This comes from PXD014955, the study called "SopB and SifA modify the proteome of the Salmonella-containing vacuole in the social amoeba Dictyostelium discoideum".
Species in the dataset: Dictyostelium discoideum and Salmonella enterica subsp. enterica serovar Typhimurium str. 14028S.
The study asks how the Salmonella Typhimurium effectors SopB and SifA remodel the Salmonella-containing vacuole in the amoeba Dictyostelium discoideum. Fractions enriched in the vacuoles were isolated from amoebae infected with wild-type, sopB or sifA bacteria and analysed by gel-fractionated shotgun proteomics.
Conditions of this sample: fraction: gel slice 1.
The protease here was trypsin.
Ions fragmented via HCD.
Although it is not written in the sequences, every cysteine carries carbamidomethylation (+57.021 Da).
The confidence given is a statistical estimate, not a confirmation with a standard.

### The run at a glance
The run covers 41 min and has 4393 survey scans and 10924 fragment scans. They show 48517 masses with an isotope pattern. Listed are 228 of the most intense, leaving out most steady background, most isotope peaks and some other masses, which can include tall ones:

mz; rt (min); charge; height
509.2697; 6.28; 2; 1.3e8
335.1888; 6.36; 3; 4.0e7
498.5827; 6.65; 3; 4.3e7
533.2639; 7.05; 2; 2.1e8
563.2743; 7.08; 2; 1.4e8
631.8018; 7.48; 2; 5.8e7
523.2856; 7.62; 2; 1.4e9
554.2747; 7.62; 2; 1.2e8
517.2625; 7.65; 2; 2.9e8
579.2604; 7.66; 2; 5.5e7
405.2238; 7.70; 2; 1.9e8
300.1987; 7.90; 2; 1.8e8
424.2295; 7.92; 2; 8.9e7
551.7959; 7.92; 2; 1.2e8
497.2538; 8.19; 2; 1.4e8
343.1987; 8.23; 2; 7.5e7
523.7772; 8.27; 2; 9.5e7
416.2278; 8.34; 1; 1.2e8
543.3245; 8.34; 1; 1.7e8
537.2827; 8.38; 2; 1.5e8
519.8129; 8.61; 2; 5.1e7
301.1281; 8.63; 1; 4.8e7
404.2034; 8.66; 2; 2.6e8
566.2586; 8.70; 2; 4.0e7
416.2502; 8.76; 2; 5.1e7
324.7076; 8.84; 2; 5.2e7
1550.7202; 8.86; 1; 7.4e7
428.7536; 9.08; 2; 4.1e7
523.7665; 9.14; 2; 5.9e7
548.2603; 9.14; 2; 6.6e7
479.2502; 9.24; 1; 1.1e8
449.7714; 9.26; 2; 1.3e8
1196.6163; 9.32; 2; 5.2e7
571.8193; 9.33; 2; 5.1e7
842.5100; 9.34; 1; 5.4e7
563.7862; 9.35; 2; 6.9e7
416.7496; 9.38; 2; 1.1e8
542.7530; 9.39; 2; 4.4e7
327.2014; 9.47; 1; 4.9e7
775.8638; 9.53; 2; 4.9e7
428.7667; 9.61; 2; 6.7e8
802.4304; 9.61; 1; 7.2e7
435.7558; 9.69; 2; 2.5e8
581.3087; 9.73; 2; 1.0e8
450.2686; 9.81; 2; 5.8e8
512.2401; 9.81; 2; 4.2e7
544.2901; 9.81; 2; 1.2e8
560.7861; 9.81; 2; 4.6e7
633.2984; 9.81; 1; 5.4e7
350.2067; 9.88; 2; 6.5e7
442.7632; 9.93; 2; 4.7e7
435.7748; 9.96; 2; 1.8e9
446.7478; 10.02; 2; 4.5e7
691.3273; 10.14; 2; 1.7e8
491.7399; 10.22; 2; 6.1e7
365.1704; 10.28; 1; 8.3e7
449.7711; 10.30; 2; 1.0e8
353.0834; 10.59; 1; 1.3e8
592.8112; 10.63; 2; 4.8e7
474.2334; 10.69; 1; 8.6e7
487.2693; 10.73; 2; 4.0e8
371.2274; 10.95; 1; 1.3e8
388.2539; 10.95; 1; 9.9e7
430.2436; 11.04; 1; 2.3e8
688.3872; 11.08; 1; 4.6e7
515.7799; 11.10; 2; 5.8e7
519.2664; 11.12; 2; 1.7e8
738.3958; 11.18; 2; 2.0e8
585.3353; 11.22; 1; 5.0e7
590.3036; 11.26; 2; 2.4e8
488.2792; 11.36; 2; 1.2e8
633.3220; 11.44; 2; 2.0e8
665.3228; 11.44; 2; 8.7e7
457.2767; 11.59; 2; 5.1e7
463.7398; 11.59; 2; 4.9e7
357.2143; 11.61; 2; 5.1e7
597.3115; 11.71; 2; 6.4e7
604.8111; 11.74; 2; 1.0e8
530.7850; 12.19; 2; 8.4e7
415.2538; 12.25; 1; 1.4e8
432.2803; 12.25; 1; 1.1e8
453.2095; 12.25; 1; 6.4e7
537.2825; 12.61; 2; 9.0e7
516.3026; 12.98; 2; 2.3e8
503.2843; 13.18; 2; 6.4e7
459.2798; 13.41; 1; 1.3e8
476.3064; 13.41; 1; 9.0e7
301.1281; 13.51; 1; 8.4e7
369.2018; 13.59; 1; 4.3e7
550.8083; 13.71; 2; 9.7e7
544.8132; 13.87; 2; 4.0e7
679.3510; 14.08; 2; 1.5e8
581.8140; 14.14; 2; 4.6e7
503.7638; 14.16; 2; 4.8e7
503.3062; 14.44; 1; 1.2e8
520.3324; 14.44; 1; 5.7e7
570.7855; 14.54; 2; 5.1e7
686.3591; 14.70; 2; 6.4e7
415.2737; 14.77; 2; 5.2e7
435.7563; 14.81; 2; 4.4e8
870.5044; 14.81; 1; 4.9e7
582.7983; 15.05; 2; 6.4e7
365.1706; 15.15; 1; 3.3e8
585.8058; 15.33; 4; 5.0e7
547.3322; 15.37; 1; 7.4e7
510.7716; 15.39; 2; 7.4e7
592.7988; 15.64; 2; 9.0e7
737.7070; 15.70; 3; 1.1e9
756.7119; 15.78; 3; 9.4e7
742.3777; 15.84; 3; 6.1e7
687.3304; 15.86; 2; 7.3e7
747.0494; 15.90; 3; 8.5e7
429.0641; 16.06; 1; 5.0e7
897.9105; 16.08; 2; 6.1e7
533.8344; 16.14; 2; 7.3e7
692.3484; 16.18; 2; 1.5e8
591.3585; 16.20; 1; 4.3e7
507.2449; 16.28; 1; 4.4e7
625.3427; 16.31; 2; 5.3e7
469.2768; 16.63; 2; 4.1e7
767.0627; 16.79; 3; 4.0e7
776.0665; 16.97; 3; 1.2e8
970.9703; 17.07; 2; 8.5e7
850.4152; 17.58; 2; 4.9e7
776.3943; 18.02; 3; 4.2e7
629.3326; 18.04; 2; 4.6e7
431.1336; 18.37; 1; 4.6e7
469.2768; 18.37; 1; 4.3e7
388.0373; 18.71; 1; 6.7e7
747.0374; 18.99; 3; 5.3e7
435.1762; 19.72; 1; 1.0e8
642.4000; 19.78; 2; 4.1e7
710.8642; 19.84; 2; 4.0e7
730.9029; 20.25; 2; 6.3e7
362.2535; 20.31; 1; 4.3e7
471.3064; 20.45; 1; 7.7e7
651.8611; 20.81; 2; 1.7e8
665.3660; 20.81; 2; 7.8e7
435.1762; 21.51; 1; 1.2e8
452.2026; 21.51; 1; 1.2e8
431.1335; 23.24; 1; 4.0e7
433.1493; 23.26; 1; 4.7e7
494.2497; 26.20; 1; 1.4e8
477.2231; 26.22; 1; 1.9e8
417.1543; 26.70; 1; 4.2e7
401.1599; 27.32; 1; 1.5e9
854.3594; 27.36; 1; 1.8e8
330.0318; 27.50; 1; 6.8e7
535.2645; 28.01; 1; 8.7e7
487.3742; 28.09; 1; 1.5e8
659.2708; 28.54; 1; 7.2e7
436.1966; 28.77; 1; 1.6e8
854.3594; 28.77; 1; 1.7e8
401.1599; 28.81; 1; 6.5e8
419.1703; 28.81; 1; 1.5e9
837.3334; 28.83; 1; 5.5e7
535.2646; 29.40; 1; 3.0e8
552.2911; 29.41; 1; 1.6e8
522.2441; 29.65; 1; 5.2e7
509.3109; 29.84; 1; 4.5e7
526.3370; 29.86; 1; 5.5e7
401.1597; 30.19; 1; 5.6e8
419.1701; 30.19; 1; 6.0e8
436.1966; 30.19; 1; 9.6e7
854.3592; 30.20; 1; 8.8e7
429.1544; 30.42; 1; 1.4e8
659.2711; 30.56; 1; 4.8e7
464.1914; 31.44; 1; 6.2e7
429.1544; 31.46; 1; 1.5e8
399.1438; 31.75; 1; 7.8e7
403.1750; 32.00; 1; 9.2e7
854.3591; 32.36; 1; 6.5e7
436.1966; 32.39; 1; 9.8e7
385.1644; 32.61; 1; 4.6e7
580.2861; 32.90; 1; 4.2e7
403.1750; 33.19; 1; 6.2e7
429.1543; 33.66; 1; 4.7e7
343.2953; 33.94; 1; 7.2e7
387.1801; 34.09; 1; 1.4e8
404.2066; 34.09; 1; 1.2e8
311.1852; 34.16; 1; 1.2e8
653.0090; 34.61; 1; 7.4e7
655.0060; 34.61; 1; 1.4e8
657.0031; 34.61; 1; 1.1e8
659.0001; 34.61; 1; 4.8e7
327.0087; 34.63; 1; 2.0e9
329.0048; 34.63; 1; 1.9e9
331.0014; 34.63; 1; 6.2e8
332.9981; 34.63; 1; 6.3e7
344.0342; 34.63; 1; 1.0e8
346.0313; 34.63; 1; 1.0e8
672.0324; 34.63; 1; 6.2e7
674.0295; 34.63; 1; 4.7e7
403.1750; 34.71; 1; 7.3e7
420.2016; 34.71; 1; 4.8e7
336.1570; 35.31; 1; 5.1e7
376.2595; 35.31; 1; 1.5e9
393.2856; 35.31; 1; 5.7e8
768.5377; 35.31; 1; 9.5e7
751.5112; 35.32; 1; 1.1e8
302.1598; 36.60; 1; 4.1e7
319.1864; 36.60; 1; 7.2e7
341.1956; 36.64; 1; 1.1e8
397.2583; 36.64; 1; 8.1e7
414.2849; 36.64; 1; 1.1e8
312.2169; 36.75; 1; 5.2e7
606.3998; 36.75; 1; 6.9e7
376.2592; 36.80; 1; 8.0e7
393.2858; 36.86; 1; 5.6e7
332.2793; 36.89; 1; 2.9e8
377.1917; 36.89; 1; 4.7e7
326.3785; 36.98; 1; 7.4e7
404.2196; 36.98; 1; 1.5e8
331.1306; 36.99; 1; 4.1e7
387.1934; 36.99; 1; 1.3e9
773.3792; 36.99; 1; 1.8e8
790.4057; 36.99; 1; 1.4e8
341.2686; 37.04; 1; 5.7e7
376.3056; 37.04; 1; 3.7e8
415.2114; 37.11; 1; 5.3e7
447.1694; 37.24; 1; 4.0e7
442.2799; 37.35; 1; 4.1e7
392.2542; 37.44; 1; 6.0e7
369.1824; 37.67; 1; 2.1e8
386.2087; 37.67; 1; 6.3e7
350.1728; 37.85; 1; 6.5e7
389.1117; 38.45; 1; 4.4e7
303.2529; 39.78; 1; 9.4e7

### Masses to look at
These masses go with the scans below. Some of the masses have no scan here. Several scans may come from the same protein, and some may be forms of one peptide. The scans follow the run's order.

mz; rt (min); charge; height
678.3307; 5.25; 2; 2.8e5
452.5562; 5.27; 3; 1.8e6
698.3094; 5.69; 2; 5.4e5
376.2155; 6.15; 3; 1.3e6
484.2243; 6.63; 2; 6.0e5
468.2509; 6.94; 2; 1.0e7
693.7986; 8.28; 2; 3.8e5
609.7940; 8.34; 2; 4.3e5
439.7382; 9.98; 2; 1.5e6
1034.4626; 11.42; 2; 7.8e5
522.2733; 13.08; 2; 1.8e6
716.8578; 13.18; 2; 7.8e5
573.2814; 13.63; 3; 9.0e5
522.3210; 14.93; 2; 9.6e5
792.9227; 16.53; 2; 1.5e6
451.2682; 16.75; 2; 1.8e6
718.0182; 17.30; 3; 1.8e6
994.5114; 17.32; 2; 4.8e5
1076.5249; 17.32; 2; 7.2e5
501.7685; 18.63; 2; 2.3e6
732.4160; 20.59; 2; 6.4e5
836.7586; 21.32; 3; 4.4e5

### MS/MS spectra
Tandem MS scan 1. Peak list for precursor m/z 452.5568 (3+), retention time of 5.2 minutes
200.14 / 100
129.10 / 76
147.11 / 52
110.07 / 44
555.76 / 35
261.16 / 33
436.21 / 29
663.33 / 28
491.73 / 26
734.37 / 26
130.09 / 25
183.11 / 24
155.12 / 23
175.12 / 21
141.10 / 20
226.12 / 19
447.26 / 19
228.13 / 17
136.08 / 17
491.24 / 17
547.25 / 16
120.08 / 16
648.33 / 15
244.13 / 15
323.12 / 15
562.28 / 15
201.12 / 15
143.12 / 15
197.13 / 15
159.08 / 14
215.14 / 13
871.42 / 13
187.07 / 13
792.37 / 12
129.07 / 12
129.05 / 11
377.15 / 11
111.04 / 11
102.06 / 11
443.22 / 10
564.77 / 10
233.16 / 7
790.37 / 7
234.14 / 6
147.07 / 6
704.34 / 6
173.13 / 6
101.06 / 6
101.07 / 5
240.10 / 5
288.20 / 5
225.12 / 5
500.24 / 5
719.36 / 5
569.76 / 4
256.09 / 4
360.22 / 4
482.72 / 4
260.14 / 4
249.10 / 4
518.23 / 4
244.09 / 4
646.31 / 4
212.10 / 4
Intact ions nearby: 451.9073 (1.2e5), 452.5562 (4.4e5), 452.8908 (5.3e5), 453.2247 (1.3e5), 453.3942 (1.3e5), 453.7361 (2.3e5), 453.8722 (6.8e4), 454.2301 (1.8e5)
Fragment matches: y1 +K 147.11, y2 +N 261.16, y3 +V 360.22, y4 +S 447.26, y5 +D 562.28, y6 +T 663.33, y7 +A 734.37, y8 +H 871.42, y8^2 436.21, y9^2 +Q 500.24, y10^2 +E 564.77, b2 +NI 228.13, y1-H2O 129.10, y1-NH3 130.09, y2-NH3 244.13, y9-H2O^2 491.24, y9-NH3^2 491.73, y10-H2O^2 555.76, a2 200.14, imm(Q) 101.07, imm(E) 102.06, imm(H) 110.07
Interpretation: NIEQHATDSVNK
Conf.: 0.99
Source protein: Ras-related protein Rab-8A (rab8A, P20790)

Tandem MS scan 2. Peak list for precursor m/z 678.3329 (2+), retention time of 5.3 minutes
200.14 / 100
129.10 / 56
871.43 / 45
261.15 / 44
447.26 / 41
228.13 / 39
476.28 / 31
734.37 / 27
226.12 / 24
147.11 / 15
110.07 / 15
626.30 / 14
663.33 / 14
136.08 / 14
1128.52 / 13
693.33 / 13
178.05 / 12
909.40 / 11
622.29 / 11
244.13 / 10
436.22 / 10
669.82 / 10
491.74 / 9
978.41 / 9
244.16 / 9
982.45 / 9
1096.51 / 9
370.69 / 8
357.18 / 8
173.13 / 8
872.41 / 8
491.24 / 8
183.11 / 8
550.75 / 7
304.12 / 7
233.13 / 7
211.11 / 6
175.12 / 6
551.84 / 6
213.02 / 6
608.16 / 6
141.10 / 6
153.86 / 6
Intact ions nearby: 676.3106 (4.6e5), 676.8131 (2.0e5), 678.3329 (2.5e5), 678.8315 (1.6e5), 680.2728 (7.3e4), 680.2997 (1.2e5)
The same neutral mass as scan 1, at another charge and at about the same time. Shared peaks include that scan's b2, y1, y2, y4, y6, y7, y8 and y8^2.
Fragment matches: y1 +K 147.11, y2 +N 261.15, y4 +SV 447.26, y6 +TD 663.33, y7 +A 734.37, y8 +H 871.43, y8^2 436.22, y10 +EQ 1128.52, b2 +NI 228.13, b3 +E 357.18, b5 +QH 622.29, b6 +A 693.33, b8 +TD 909.40, y1-H2O 129.10, y2-NH3 244.13, y9-NH3 982.45, y9-H2O^2 491.24, y9-NH3^2 491.74, b2-NH3 211.11, b9-H2O 978.41, a2 200.14, precursor-NH3^2 669.82, imm(H) 110.07
Interpretation: NIEQHATDSVNK
Conf.: 0.99
Source protein: Ras-related protein Rab-8A (rab8A, P20790)

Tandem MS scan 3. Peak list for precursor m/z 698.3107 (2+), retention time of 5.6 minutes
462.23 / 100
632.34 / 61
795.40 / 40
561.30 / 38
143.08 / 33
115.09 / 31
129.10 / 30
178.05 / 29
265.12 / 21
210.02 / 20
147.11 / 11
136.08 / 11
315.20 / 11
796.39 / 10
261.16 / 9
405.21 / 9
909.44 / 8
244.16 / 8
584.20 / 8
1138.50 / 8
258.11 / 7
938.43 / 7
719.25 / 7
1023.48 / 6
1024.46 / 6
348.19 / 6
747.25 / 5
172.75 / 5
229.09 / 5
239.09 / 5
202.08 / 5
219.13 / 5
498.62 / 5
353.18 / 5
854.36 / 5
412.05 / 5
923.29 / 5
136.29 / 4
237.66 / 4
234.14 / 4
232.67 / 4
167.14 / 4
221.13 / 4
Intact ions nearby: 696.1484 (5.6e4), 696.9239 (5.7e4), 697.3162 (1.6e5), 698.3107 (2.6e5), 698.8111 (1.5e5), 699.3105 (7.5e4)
Fragment matches: y1 +K 147.11, y2 +N 261.16, y3 +S 348.19, y4 +G 405.21, y5 +G 462.23, y6 +V 561.30, y7 +A 632.34, y8 +Y 795.40, y9 +N 909.44, y10 +N 1023.48, y11 +D 1138.50, b2 +AA 143.08, b3 +D 258.11, y1-H2O 129.10, b6-NH3 584.20, b7-NH3 747.25, a2 115.09, internal SN 202.08, internal NN 229.09, imm(Y) 136.08
Interpretation: AADDNNYAVGGSNK
Conf.: 0.99
Source protein: Nhe3 (nhe3, Q54CP6)

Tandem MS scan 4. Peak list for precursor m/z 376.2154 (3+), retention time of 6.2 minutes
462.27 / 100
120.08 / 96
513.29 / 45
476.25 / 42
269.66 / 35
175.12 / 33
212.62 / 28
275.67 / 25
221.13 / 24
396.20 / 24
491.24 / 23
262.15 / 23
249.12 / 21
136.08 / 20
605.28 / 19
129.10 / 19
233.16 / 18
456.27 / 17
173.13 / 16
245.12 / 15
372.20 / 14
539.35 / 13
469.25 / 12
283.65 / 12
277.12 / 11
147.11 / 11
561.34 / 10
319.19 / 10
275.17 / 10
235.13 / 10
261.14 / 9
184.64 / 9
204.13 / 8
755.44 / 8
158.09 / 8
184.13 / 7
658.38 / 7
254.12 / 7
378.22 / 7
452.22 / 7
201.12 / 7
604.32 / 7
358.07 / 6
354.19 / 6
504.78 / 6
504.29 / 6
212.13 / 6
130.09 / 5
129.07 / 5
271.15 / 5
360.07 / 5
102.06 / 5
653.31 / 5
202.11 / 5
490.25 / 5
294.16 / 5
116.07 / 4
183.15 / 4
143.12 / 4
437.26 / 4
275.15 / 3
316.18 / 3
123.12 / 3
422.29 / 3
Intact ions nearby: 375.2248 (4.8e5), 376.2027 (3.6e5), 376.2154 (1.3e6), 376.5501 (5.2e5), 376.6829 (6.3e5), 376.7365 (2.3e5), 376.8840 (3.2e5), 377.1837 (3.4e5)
Fragment matches: y1 +R 175.12, y2 +S 262.15, y4 +SI 462.27, y5 +V 561.34, y6 +P 658.38, y7 +P 755.44, y7^2 378.22, y8^2 +R 456.27, y9^2 +N 513.29, b3 +TNR 372.20, b4 +P 469.25, b4^2 235.13, b5^2 +P 283.65, y1-NH3 158.09, y2-NH3 245.12, y9-H2O^2 504.29, y9-NH3^2 504.78, b3-H2O 354.19, b4-NH3 452.22
Interpretation: TNRPPVSISR
Conf.: 0.99
Source protein: Large ribosomal subunit protein eL18 (rpl18, Q54VZ4)

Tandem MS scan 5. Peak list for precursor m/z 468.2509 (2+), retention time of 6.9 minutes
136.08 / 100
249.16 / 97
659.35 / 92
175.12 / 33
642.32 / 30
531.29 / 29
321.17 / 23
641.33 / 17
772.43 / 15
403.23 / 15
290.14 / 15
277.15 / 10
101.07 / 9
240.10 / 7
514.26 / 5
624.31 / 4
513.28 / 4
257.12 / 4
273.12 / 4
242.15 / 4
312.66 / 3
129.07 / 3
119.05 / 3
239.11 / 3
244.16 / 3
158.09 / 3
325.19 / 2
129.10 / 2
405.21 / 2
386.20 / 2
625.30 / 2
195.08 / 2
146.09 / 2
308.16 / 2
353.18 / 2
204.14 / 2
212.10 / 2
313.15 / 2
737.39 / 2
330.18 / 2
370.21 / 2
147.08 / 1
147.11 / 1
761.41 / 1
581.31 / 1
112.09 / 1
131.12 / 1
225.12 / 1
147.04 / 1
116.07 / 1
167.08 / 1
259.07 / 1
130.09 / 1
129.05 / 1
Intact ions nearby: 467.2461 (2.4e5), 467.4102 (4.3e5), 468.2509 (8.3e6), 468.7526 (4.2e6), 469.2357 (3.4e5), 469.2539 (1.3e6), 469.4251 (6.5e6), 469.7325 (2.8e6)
Fragment matches: y1 +R 175.12, y2 +D 290.14, y3 +I 403.23, y4 +Q 531.29, y5 +Q 659.35, y5^2 330.18, y6 +I 772.43, b2 +YI 277.15, b3 +Q 405.21, y1-NH3 158.09, y2-NH3 273.12, y3-NH3 386.20, y4-H2O 513.28, y4-NH3 514.26, y5-H2O 641.33, y5-NH3 642.32, y5-H2O^2 321.17, a2 249.16, internal IQ 242.15, internal QQ 257.12, internal IQQ 370.21, imm(Q) 101.07, imm(R-NH3) 112.09, imm(Y) 136.08
Interpretation: YIQQIDR
Conf.: 0.99
Source protein: Monalysin Pore-forming domain-containing protein (DDB_G0282815, Q54RZ4)

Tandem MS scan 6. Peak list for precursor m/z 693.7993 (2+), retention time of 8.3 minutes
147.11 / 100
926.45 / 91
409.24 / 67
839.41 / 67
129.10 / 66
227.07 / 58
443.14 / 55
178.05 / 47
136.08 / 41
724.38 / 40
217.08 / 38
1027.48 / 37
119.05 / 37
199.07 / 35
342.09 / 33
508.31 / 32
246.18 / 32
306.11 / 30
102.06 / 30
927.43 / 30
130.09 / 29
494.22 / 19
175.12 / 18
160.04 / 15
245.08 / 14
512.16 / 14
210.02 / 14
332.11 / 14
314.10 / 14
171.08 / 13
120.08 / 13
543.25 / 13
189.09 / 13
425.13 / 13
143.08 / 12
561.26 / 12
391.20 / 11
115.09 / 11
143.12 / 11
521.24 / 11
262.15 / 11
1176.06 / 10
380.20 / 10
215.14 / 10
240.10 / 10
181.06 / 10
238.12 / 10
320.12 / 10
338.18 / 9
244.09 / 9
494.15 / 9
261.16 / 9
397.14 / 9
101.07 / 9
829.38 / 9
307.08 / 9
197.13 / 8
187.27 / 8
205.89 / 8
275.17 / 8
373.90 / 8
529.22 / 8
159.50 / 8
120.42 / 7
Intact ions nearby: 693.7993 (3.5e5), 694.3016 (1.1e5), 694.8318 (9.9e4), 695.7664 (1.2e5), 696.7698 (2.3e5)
Fragment matches: y1 +K 147.11, y2 +V 246.18, y3 +Y 409.24, y4 +V 508.31, y6 +SE 724.38, y7 +D 839.41, y8 +S 926.45, y9 +T 1027.48, b2 +ED 245.08, y1-H2O 129.10, y1-NH3 130.09, b2-H2O 227.07, b3-H2O 342.09, b4-H2O 443.14, a1 102.06, a2 217.08, a3 332.11, internal TS-H2O 171.08, internal TS 189.09, imm(Y) 136.08
Interpretation: EDDTSDSEVYVK
Conf.: 0.99
Source protein: ABC transporter A family member 2 (abcA2, Q8T6J5)

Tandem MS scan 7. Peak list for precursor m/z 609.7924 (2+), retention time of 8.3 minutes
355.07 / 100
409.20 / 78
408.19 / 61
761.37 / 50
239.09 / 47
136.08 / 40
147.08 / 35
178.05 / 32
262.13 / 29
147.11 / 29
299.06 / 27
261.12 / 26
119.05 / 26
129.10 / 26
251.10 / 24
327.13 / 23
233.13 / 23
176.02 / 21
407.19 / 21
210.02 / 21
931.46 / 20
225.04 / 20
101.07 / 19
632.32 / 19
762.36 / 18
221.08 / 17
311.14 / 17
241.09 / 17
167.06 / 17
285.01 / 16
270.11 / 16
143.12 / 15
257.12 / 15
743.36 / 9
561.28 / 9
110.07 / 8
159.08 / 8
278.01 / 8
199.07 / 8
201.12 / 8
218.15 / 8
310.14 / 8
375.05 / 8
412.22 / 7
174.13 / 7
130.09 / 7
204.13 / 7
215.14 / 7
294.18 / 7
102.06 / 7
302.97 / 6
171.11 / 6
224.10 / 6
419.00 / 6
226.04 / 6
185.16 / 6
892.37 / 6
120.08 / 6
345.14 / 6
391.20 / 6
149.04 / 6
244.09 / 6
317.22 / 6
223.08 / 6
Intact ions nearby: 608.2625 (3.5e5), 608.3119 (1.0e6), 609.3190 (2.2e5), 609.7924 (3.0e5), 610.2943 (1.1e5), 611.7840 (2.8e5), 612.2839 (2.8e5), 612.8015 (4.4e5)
Fragment matches: y1 +K 147.11, y2 +A 218.15, y3 +V 317.22, y5 +ED 561.28, y6 +A 632.32, y7 +E 761.37, y9 +GI 931.46, b4 345.14, y1-H2O 129.10, y1-NH3 130.09, y2-NH3 201.12, y7-H2O 743.36, b2-H2O 199.07, b3-H2O 270.11, b4-H2O 327.13, a1 102.06
Interpretation: ESAGIEAEDVAK
Conf.: 0.90
Source protein: Glycine dehydrogenase (decarboxylating), mitochondrial (gcvP, Q54KM7)

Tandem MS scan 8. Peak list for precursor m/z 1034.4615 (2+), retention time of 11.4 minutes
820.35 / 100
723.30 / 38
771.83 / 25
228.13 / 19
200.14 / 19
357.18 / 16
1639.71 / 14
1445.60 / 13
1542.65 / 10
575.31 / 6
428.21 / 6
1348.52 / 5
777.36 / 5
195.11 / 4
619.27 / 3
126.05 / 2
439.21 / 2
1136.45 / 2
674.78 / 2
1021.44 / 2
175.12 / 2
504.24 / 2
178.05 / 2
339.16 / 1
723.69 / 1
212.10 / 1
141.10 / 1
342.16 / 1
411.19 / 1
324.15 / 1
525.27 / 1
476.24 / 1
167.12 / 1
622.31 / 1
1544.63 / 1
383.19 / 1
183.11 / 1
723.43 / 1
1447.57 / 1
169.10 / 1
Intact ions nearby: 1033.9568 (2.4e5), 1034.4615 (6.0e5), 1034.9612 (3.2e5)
Fragment matches: y1 +R 175.12, y4 +TAE 476.24, y5 +V 575.31, y7 +SD 777.36, y9 +ED 1021.44, y12^2 +PDD 674.78, y13 +P 1445.60, y13^2 723.30, y14 +P 1542.65, y14^2 771.83, y15 +P 1639.71, y15^2 820.35, b2 +NI 228.13, b3 +E 357.18, b4 +A 428.21, b5 +P 525.27, b6 +P 622.31, b3-H2O 339.16, b4-NH3 411.19, a2 200.14, internal AP-CO 141.10, internal PP-CO 167.12, internal AP 169.10, internal PP 195.11, internal PPPPD 504.24, internal PPPPDD 619.27
Interpretation: NIEAPPPPDDEDSDVTAER selected as M+1
Conf.: 0.99
Source protein: ABC transporter A family member 2 (abcA2, Q8T6J5)

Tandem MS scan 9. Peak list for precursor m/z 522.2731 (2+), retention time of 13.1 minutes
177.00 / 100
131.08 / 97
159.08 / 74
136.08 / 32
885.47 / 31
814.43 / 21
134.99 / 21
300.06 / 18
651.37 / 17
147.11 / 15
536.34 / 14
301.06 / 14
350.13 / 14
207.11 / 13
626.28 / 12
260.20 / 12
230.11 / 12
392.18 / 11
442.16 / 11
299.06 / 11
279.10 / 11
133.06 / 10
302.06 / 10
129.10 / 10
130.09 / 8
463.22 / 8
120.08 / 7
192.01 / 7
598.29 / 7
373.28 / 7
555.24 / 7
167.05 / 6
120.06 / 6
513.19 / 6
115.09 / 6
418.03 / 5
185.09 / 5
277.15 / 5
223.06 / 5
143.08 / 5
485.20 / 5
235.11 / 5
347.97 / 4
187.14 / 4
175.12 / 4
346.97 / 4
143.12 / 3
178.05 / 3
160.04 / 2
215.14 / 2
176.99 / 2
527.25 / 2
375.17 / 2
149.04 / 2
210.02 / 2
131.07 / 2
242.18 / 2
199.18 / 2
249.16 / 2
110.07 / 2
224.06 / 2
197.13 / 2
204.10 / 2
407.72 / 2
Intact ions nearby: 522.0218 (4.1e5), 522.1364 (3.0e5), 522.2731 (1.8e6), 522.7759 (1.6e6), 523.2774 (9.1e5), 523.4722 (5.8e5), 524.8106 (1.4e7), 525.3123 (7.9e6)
Fragment matches: y1 +K 147.11, y2 +I 260.20, y3 +L 373.28, y4 +Y 536.34, y5 +D 651.37, y6 +Y 814.43, y6^2 407.72, y7 +A 885.47, b2 +SA 159.08, b3 +A 230.11, y1-H2O 129.10, y1-NH3 130.09, y2-H2O 242.18, b4-H2O 375.17, a2 131.08, internal AA-CO 115.09, internal AA 143.08, internal AY-CO 207.11, internal AY 235.11, internal YL-CO 249.16, internal YL 277.15, internal YD 279.10, internal AYD 350.13, internal DYL 392.18, internal YDY 442.16, internal AYDY 513.19, internal YDYL 555.24, imm(Y) 136.08
Interpretation: SAAYDYLIK
Conf.: 0.99
Source protein: Ras-related protein Rab-8A (rab8A, P20790)

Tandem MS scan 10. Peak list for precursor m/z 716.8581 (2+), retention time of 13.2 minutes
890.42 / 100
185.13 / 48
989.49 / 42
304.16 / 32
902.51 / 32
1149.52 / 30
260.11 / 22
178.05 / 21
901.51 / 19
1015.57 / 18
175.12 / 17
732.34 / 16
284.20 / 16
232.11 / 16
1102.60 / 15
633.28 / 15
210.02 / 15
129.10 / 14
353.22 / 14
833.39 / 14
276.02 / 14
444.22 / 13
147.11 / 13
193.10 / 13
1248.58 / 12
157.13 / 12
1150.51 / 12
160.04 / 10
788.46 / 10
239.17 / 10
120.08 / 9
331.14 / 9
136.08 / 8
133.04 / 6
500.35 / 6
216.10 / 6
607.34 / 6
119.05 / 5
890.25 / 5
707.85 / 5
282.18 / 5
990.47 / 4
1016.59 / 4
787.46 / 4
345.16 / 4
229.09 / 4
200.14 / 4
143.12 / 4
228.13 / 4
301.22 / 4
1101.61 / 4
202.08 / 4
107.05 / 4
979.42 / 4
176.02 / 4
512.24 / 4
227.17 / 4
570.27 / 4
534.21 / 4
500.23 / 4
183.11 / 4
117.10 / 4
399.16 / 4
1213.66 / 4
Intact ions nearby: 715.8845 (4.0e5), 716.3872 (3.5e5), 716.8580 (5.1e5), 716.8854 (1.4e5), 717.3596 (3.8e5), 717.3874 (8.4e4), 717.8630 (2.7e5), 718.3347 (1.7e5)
Fragment matches: y1 +R 175.12, y2 +E 304.16, y4 +DD 534.21, y5 +V 633.28, y6 +V 732.34, y7 +T 833.39, y8 +G 890.42, y9 +V 989.49, y10 +C 1149.52, y11 +V 1248.58, b2 +IA 185.13, b3 +V 284.20, b4 +C 444.22, a2 157.13, precursor-H2O^2 707.85, internal VC-CO 232.11, internal VC 260.11, internal AVC 331.14, imm(C(cam)) 133.04
Interpretation: IAVCVGTVVDDER
Conf.: 0.99
Source protein: Large ribosomal subunit protein eL18 (rpl18, Q54VZ4)
Probably co-isolated: GGNTSINATDIIVR (2+, m/z 715.88): b3 229.09, y4 500.35, y7 787.46, y8 901.51

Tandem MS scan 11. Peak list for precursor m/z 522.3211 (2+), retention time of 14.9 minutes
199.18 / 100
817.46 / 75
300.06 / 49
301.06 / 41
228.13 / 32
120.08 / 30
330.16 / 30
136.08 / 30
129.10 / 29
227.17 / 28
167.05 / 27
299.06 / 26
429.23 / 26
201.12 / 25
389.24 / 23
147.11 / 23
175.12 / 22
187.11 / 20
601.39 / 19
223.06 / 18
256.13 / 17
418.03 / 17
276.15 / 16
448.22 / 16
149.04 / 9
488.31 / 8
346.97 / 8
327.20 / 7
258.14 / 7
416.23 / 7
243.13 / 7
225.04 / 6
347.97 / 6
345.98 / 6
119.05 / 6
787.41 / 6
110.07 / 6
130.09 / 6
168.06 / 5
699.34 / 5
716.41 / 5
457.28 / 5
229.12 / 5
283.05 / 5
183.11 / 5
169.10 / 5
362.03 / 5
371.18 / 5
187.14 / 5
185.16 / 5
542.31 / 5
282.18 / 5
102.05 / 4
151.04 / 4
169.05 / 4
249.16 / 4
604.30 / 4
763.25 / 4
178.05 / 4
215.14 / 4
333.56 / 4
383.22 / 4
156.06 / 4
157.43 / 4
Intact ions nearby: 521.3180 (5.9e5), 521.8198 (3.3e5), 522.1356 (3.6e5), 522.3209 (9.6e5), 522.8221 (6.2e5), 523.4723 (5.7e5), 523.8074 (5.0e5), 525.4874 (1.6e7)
Fragment matches: y1 +K 147.11, y2 +E 276.15, y3 +I 389.24, y4 +V 488.31, y5 +L 601.39, y7 +TD 817.46, b2 +LI 227.17, y1-H2O 129.10, y1-NH3 130.09, y2-H2O 258.14, a2 199.18, internal ITD 330.16, internal TDLV 429.23, imm(E) 102.05
Interpretation: LITDLVIEK
Conf.: 0.99
Source protein: ABC transporter A family member 2 (abcA2, Q8T6J5)

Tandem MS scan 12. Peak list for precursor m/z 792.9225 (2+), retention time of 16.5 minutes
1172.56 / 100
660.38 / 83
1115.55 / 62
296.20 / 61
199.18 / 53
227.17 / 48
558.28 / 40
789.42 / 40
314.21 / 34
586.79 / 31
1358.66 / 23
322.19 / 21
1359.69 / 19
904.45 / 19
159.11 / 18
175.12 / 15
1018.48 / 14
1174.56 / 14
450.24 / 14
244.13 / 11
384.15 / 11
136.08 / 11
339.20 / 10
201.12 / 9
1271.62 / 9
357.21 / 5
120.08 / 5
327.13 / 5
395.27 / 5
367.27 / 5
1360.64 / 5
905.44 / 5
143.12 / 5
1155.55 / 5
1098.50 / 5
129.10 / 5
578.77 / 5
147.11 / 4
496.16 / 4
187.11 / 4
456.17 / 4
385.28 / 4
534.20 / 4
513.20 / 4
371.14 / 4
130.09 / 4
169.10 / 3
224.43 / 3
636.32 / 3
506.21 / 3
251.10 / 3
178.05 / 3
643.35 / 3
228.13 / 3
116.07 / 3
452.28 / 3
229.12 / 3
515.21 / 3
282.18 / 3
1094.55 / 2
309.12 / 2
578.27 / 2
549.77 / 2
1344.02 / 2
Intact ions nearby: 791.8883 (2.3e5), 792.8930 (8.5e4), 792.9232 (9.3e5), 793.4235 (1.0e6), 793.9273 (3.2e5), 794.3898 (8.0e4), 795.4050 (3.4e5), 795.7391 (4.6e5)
Fragment matches: y1 +R 175.12, y2 +F 322.19, y3 +Q 450.24, y5 +PL 660.38, y6 +E 789.42, y7 +D 904.45, y9 +PN 1115.55, y9^2 558.28, y10 +G 1172.56, y10^2 586.79, y11^2 +V 636.32, y12 +S 1358.66, b2 +LL 227.17, b3 +S 314.21, y5-NH3 643.35, y9-NH3^2 549.77, y10-NH3 1155.55, y10-NH3^2 578.27, b3-H2O 296.20, b4-H2O 395.27, b5-H2O 452.28, a2 199.18, internal SV-CO 159.11, internal SV-H2O 169.10, internal SV 187.11, internal LS 201.12, internal SVG 244.13, internal PND 327.13, internal PLQ 339.20, internal LSVG 357.21, internal GPND 384.15, internal PNDE 456.17, imm(F) 120.08
Interpretation: LLSVGPNDEPLQFR
Conf.: 0.99
Source protein: ABC transporter A family member 2 (abcA2, Q8T6J5)

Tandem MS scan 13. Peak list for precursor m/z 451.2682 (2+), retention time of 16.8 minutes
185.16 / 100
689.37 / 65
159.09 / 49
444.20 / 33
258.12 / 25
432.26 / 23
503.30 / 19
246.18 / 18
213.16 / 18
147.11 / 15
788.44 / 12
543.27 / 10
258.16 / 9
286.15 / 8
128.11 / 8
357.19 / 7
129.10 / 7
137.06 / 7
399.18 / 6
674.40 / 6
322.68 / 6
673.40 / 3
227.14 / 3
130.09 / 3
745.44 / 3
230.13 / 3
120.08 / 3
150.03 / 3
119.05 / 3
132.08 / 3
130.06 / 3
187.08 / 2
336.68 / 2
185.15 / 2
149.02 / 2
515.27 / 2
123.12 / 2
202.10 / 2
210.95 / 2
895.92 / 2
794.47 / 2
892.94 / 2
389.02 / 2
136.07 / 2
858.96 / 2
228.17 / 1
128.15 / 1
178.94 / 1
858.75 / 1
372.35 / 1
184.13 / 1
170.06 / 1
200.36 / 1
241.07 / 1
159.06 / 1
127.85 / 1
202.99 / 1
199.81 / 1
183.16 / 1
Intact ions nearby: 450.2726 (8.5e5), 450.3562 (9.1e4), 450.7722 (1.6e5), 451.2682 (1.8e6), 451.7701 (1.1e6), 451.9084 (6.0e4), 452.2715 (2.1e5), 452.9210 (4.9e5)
Fragment matches: y1 +K 147.11, y2 +V 246.18, y3 +W 432.26, y4 +A 503.30, y5 +W 689.37, y6 +V 788.44, b2 +LV 213.16, y1-H2O 129.10, y1-NH3 130.09, y2-H2O 228.17, y5-NH3^2 336.68, a2 185.16, internal WA-CO 230.13, internal WA 258.12, internal VW-CO 258.16, internal VW 286.15, internal VWA 357.19, internal WAW 444.20, internal VWAW 543.27, imm(W) 159.09
Interpretation: LVWAWVK
Conf.: 0.98
Source protein: Monalysin Pore-forming domain-containing protein (DDB_G0282815, Q54RZ4)

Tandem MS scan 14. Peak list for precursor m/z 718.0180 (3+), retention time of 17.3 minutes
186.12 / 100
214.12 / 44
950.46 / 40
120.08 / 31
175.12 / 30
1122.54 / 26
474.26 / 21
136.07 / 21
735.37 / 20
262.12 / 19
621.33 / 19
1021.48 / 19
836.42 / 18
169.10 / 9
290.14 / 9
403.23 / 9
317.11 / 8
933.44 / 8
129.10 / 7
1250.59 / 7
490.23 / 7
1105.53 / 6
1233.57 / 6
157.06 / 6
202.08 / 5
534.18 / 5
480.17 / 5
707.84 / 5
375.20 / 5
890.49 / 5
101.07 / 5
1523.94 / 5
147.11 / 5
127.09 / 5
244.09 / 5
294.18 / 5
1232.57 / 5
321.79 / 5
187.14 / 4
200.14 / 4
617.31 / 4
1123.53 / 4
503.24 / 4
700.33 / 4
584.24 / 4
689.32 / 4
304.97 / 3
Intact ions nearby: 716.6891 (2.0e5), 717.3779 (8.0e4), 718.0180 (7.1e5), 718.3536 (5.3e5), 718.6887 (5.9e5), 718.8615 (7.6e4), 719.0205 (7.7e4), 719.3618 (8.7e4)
Fragment matches: y1 +R 175.12, y2 +D 290.14, y3 +I 403.23, y4 +A 474.26, y5 +F 621.33, y6 +N 735.37, y7 +T 836.42, y8 +N 950.46, y9 +A 1021.48, y10 +T 1122.54, y11 +Q 1250.59, b2 +NV 214.12, y8-NH3 933.44, y10-NH3 1105.53, y11-H2O 1232.57, y11-NH3 1233.57, a2 186.12, internal DQ 244.09, internal FN 262.12, imm(Q) 101.07, imm(F) 120.08
Interpretation: NVFNLDQAQTANTNFAIDR
Conf.: 0.99
Source protein: Monalysin Pore-forming domain-containing protein (DDB_G0282815, Q54RZ4)

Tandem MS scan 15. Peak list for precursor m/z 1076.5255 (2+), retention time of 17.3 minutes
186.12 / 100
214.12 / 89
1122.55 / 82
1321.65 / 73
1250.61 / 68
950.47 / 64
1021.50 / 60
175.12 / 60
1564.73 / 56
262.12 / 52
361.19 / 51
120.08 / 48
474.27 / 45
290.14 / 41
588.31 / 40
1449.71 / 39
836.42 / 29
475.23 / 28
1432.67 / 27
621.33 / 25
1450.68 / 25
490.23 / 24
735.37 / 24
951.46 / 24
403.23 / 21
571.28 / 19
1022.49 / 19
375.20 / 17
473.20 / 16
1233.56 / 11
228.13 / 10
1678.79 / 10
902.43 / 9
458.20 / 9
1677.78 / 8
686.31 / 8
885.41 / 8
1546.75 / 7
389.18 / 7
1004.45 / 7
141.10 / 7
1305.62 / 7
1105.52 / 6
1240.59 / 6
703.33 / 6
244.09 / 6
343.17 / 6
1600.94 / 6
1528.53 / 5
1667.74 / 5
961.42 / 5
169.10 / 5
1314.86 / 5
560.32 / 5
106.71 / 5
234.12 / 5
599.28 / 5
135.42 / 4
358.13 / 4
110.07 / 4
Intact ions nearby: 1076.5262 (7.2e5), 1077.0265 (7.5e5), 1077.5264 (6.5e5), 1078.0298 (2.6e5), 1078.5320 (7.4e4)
Same neutral mass as scan 14, at another charge and at about the same time. Shared peaks include scan 14's y4, y5, y6, y7, y8, y9, y10 and y11.
Fragment matches: y1 +R 175.12, y2 +D 290.14, y3 +I 403.23, y4 +A 474.27, y5 +F 621.33, y6 +N 735.37, y7 +T 836.42, y8 +N 950.47, y9 +A 1021.50, y10 +T 1122.55, y11 +Q 1250.61, y12 +A 1321.65, y13 +Q 1449.71, y14 +D 1564.73, b2 +NV 214.12, b3 +F 361.19, b4 +N 475.23, b5 +L 588.31, b6 +D 703.33, b8 +QA 902.43, b15 1678.79, y10-NH3 1105.52, y13-NH3 1432.67, b3-H2O 343.17, b4-NH3 458.20, b5-NH3 571.28, b6-NH3 686.31, b8-NH3 885.41, a2 186.12, internal NL 228.13, internal FN-CO 234.12, internal DQ 244.09, internal FN 262.12, internal FNL 375.20, internal FNLD 490.23, imm(F) 120.08
Interpretation: NVFNLDQAQTANTNFAIDR
Conf.: 0.99
Source protein: Monalysin Pore-forming domain-containing protein (DDB_G0282815, Q54RZ4)

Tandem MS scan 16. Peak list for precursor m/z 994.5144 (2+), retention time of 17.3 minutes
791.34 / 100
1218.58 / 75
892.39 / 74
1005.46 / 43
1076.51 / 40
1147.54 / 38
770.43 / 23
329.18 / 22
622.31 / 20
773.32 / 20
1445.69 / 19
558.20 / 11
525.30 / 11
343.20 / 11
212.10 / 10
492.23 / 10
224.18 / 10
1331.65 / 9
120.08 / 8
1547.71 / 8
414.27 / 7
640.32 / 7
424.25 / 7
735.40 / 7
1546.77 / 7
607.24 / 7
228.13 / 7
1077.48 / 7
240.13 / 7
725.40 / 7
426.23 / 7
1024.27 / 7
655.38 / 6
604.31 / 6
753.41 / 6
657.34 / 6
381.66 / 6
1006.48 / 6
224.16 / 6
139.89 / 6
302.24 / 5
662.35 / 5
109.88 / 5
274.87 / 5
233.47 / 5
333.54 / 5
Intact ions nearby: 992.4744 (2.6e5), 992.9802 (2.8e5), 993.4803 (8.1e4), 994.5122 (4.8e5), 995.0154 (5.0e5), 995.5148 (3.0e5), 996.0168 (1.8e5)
Fragment matches: y4 492.23, y7 +PSD 791.34, y8 +T 892.39, y9 +I 1005.46, y10 +A 1076.51, y11 +A 1147.54, y12 +A 1218.58, y13 +I 1331.65, y14 +N 1445.69, y15 +T 1546.77, b4 329.18, b7 +LTN 657.34, b8 +I 770.43, y7-H2O 773.32, b3-H2O 240.13, b5-H2O 424.25, b6-H2O 525.30, b8-NH3 753.41, internal NI 228.13, internal GTAL 343.20, internal PSDEE 558.20
Interpretation: VGTALTNIAAAITPSDEESK
Conf.: 0.99
Source protein: Nhe3 (nhe3, Q54CP6)

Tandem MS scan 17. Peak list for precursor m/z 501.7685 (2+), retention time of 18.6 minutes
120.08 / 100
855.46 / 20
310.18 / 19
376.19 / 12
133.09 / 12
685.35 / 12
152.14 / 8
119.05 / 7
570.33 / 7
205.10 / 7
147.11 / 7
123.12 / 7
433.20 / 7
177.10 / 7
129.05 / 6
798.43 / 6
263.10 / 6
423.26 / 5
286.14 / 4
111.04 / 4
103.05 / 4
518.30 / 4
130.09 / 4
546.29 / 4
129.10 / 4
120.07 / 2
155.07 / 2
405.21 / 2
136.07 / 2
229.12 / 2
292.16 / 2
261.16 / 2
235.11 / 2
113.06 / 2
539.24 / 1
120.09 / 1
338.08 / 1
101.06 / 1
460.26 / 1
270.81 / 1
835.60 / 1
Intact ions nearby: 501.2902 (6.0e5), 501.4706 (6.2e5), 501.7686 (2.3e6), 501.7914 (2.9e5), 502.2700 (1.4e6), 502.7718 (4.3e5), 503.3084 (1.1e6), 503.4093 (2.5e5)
Fragment matches: y1 +K 147.11, y2 +Y 310.18, y3 +L 423.26, y4 +F 570.33, y5 +D 685.35, y6 +I 798.43, y7 +G 855.46, b2 +FG 205.10, b4 +ID 433.20, y1-H2O 129.10, y1-NH3 130.09, y2-H2O 292.16, a2 177.10, a4 405.21, internal ID 229.12, internal DF-CO 235.11, internal FL 261.16, internal DF 263.10, internal GID 286.14, internal IDF 376.19, internal DFLY 539.24, imm(F) 120.08, imm(Y) 136.07
Interpretation: FGIDFLYK
Conf.: 0.99
Source protein: Nhe3 (nhe3, Q54CP6)

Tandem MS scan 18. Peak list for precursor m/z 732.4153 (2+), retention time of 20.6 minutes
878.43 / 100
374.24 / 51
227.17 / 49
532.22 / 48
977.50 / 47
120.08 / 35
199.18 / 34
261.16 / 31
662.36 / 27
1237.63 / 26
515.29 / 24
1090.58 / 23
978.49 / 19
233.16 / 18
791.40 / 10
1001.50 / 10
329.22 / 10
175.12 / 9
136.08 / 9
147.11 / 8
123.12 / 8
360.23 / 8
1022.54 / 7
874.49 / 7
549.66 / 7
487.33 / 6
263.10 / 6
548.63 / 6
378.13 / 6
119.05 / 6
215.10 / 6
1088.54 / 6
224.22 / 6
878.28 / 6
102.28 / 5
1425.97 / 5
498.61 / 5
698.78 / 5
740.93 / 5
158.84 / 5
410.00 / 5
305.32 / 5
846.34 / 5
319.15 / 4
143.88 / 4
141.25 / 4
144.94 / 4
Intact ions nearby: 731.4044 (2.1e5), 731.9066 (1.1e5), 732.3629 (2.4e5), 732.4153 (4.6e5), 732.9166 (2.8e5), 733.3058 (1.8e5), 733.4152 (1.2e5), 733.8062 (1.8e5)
Fragment matches: y1 +R 175.12, y5 515.29, y6 +F 662.36, y7 +E 791.40, y8 +S 878.43, y9 +V 977.50, y10 +L 1090.58, y11 +F 1237.63, b2 +IL 227.17, b3 +F 374.24, b4 +L 487.33, a2 199.18, internal LF-CO 233.16, internal LF 261.16, internal FLV 360.23, imm(F) 120.08
Interpretation: ILFLVSEFPGSVR
Conf.: 0.99
Source protein: ABC transporter A family member 2 (abcA2, Q8T6J5)

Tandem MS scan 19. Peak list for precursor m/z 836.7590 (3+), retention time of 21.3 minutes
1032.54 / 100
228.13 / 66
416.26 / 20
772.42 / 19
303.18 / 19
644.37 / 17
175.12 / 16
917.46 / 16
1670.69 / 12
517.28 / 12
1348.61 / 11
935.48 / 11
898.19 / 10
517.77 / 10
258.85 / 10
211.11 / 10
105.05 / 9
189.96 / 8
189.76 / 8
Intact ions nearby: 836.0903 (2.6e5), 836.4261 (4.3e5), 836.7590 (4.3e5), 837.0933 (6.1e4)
Fragment matches: y1 +R 175.12, y2 +Q 303.18, y3 +L 416.26, y5 +EV 644.37, y6 +Q 772.42, y7 +Y 935.48, y8 +P 1032.54, y11 +SND 1348.61, b2 +IN 228.13, b8 917.46, b2-NH3 211.11
Interpretation: INIDSFNIIQSNDPYQEVLQR selected as M+2
Conf.: 0.90
Source protein: Nhe3 (nhe3, Q54CP6)

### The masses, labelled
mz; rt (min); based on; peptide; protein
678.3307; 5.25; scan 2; NIEQHATDSVNK; rab8A
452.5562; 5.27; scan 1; NIEQHATDSVNK; rab8A
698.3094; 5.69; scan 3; AADDNNYAVGGSNK; nhe3
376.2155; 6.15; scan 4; TNRPPVSISR; rpl18
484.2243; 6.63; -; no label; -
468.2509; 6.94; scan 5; YIQQIDR; Monalysin Pore-forming domain-containing protein (Q54RZ4)
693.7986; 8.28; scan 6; EDDTSDSEVYVK; abcA2
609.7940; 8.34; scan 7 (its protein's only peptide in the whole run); ESAGIEAEDVAK; gcvP (rests on one peptide)
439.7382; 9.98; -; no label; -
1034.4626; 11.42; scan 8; NIEAPPPPDDEDSDVTAER selected as M+1; abcA2
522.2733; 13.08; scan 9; SAAYDYLIK; rab8A
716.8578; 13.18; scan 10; IAVCVGTVVDDER; rpl18
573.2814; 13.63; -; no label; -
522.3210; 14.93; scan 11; LITDLVIEK; abcA2
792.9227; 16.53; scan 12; LLSVGPNDEPLQFR; abcA2
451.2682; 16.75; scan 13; LVWAWVK; Monalysin Pore-forming domain-containing protein (Q54RZ4)
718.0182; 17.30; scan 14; NVFNLDQAQTANTNFAIDR; Monalysin Pore-forming domain-containing protein (Q54RZ4)
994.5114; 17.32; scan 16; VGTALTNIAAAITPSDEESK; nhe3
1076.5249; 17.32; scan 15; NVFNLDQAQTANTNFAIDR; Monalysin Pore-forming domain-containing protein (Q54RZ4)
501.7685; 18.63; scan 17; FGIDFLYK; nhe3
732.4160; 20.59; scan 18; ILFLVSEFPGSVR; abcA2
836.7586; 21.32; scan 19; INIDSFNIIQSNDPYQEVLQR selected as M+2; nhe3

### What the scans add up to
- Scans 1, 2 and 9: 2 peptides of Ras-related protein Rab-8A (rab8A, P20790). These scans cover residues 9-17 and 112-123 of its 208 residues.
- Scans 3, 16, 17 and 19: 4 peptides of Nhe3 (nhe3, Q54CP6). These scans cover residues 245-252, 459-478, 676-696 and 761-774 of its 786 residues.
- Scans 4 and 10: 2 peptides of Large ribosomal subunit protein eL18 (rpl18, Q54VZ4). These scans cover residues 56-65 and 78-90 of its 181 residues.
- Scans 5, 13, 14 and 15: 3 peptides of Monalysin Pore-forming domain-containing protein (DDB_G0282815, Q54RZ4). These scans cover residues 57-75, 96-102 and 233-239 of its 284 residues.
- Scans 6, 8, 11, 12 and 18: 5 peptides of ABC transporter A family member 2 (abcA2, Q8T6J5). These scans cover residues 168-179, 248-256, 1199-1211, 1262-1280 and 1283-1296 of its 1621 residues.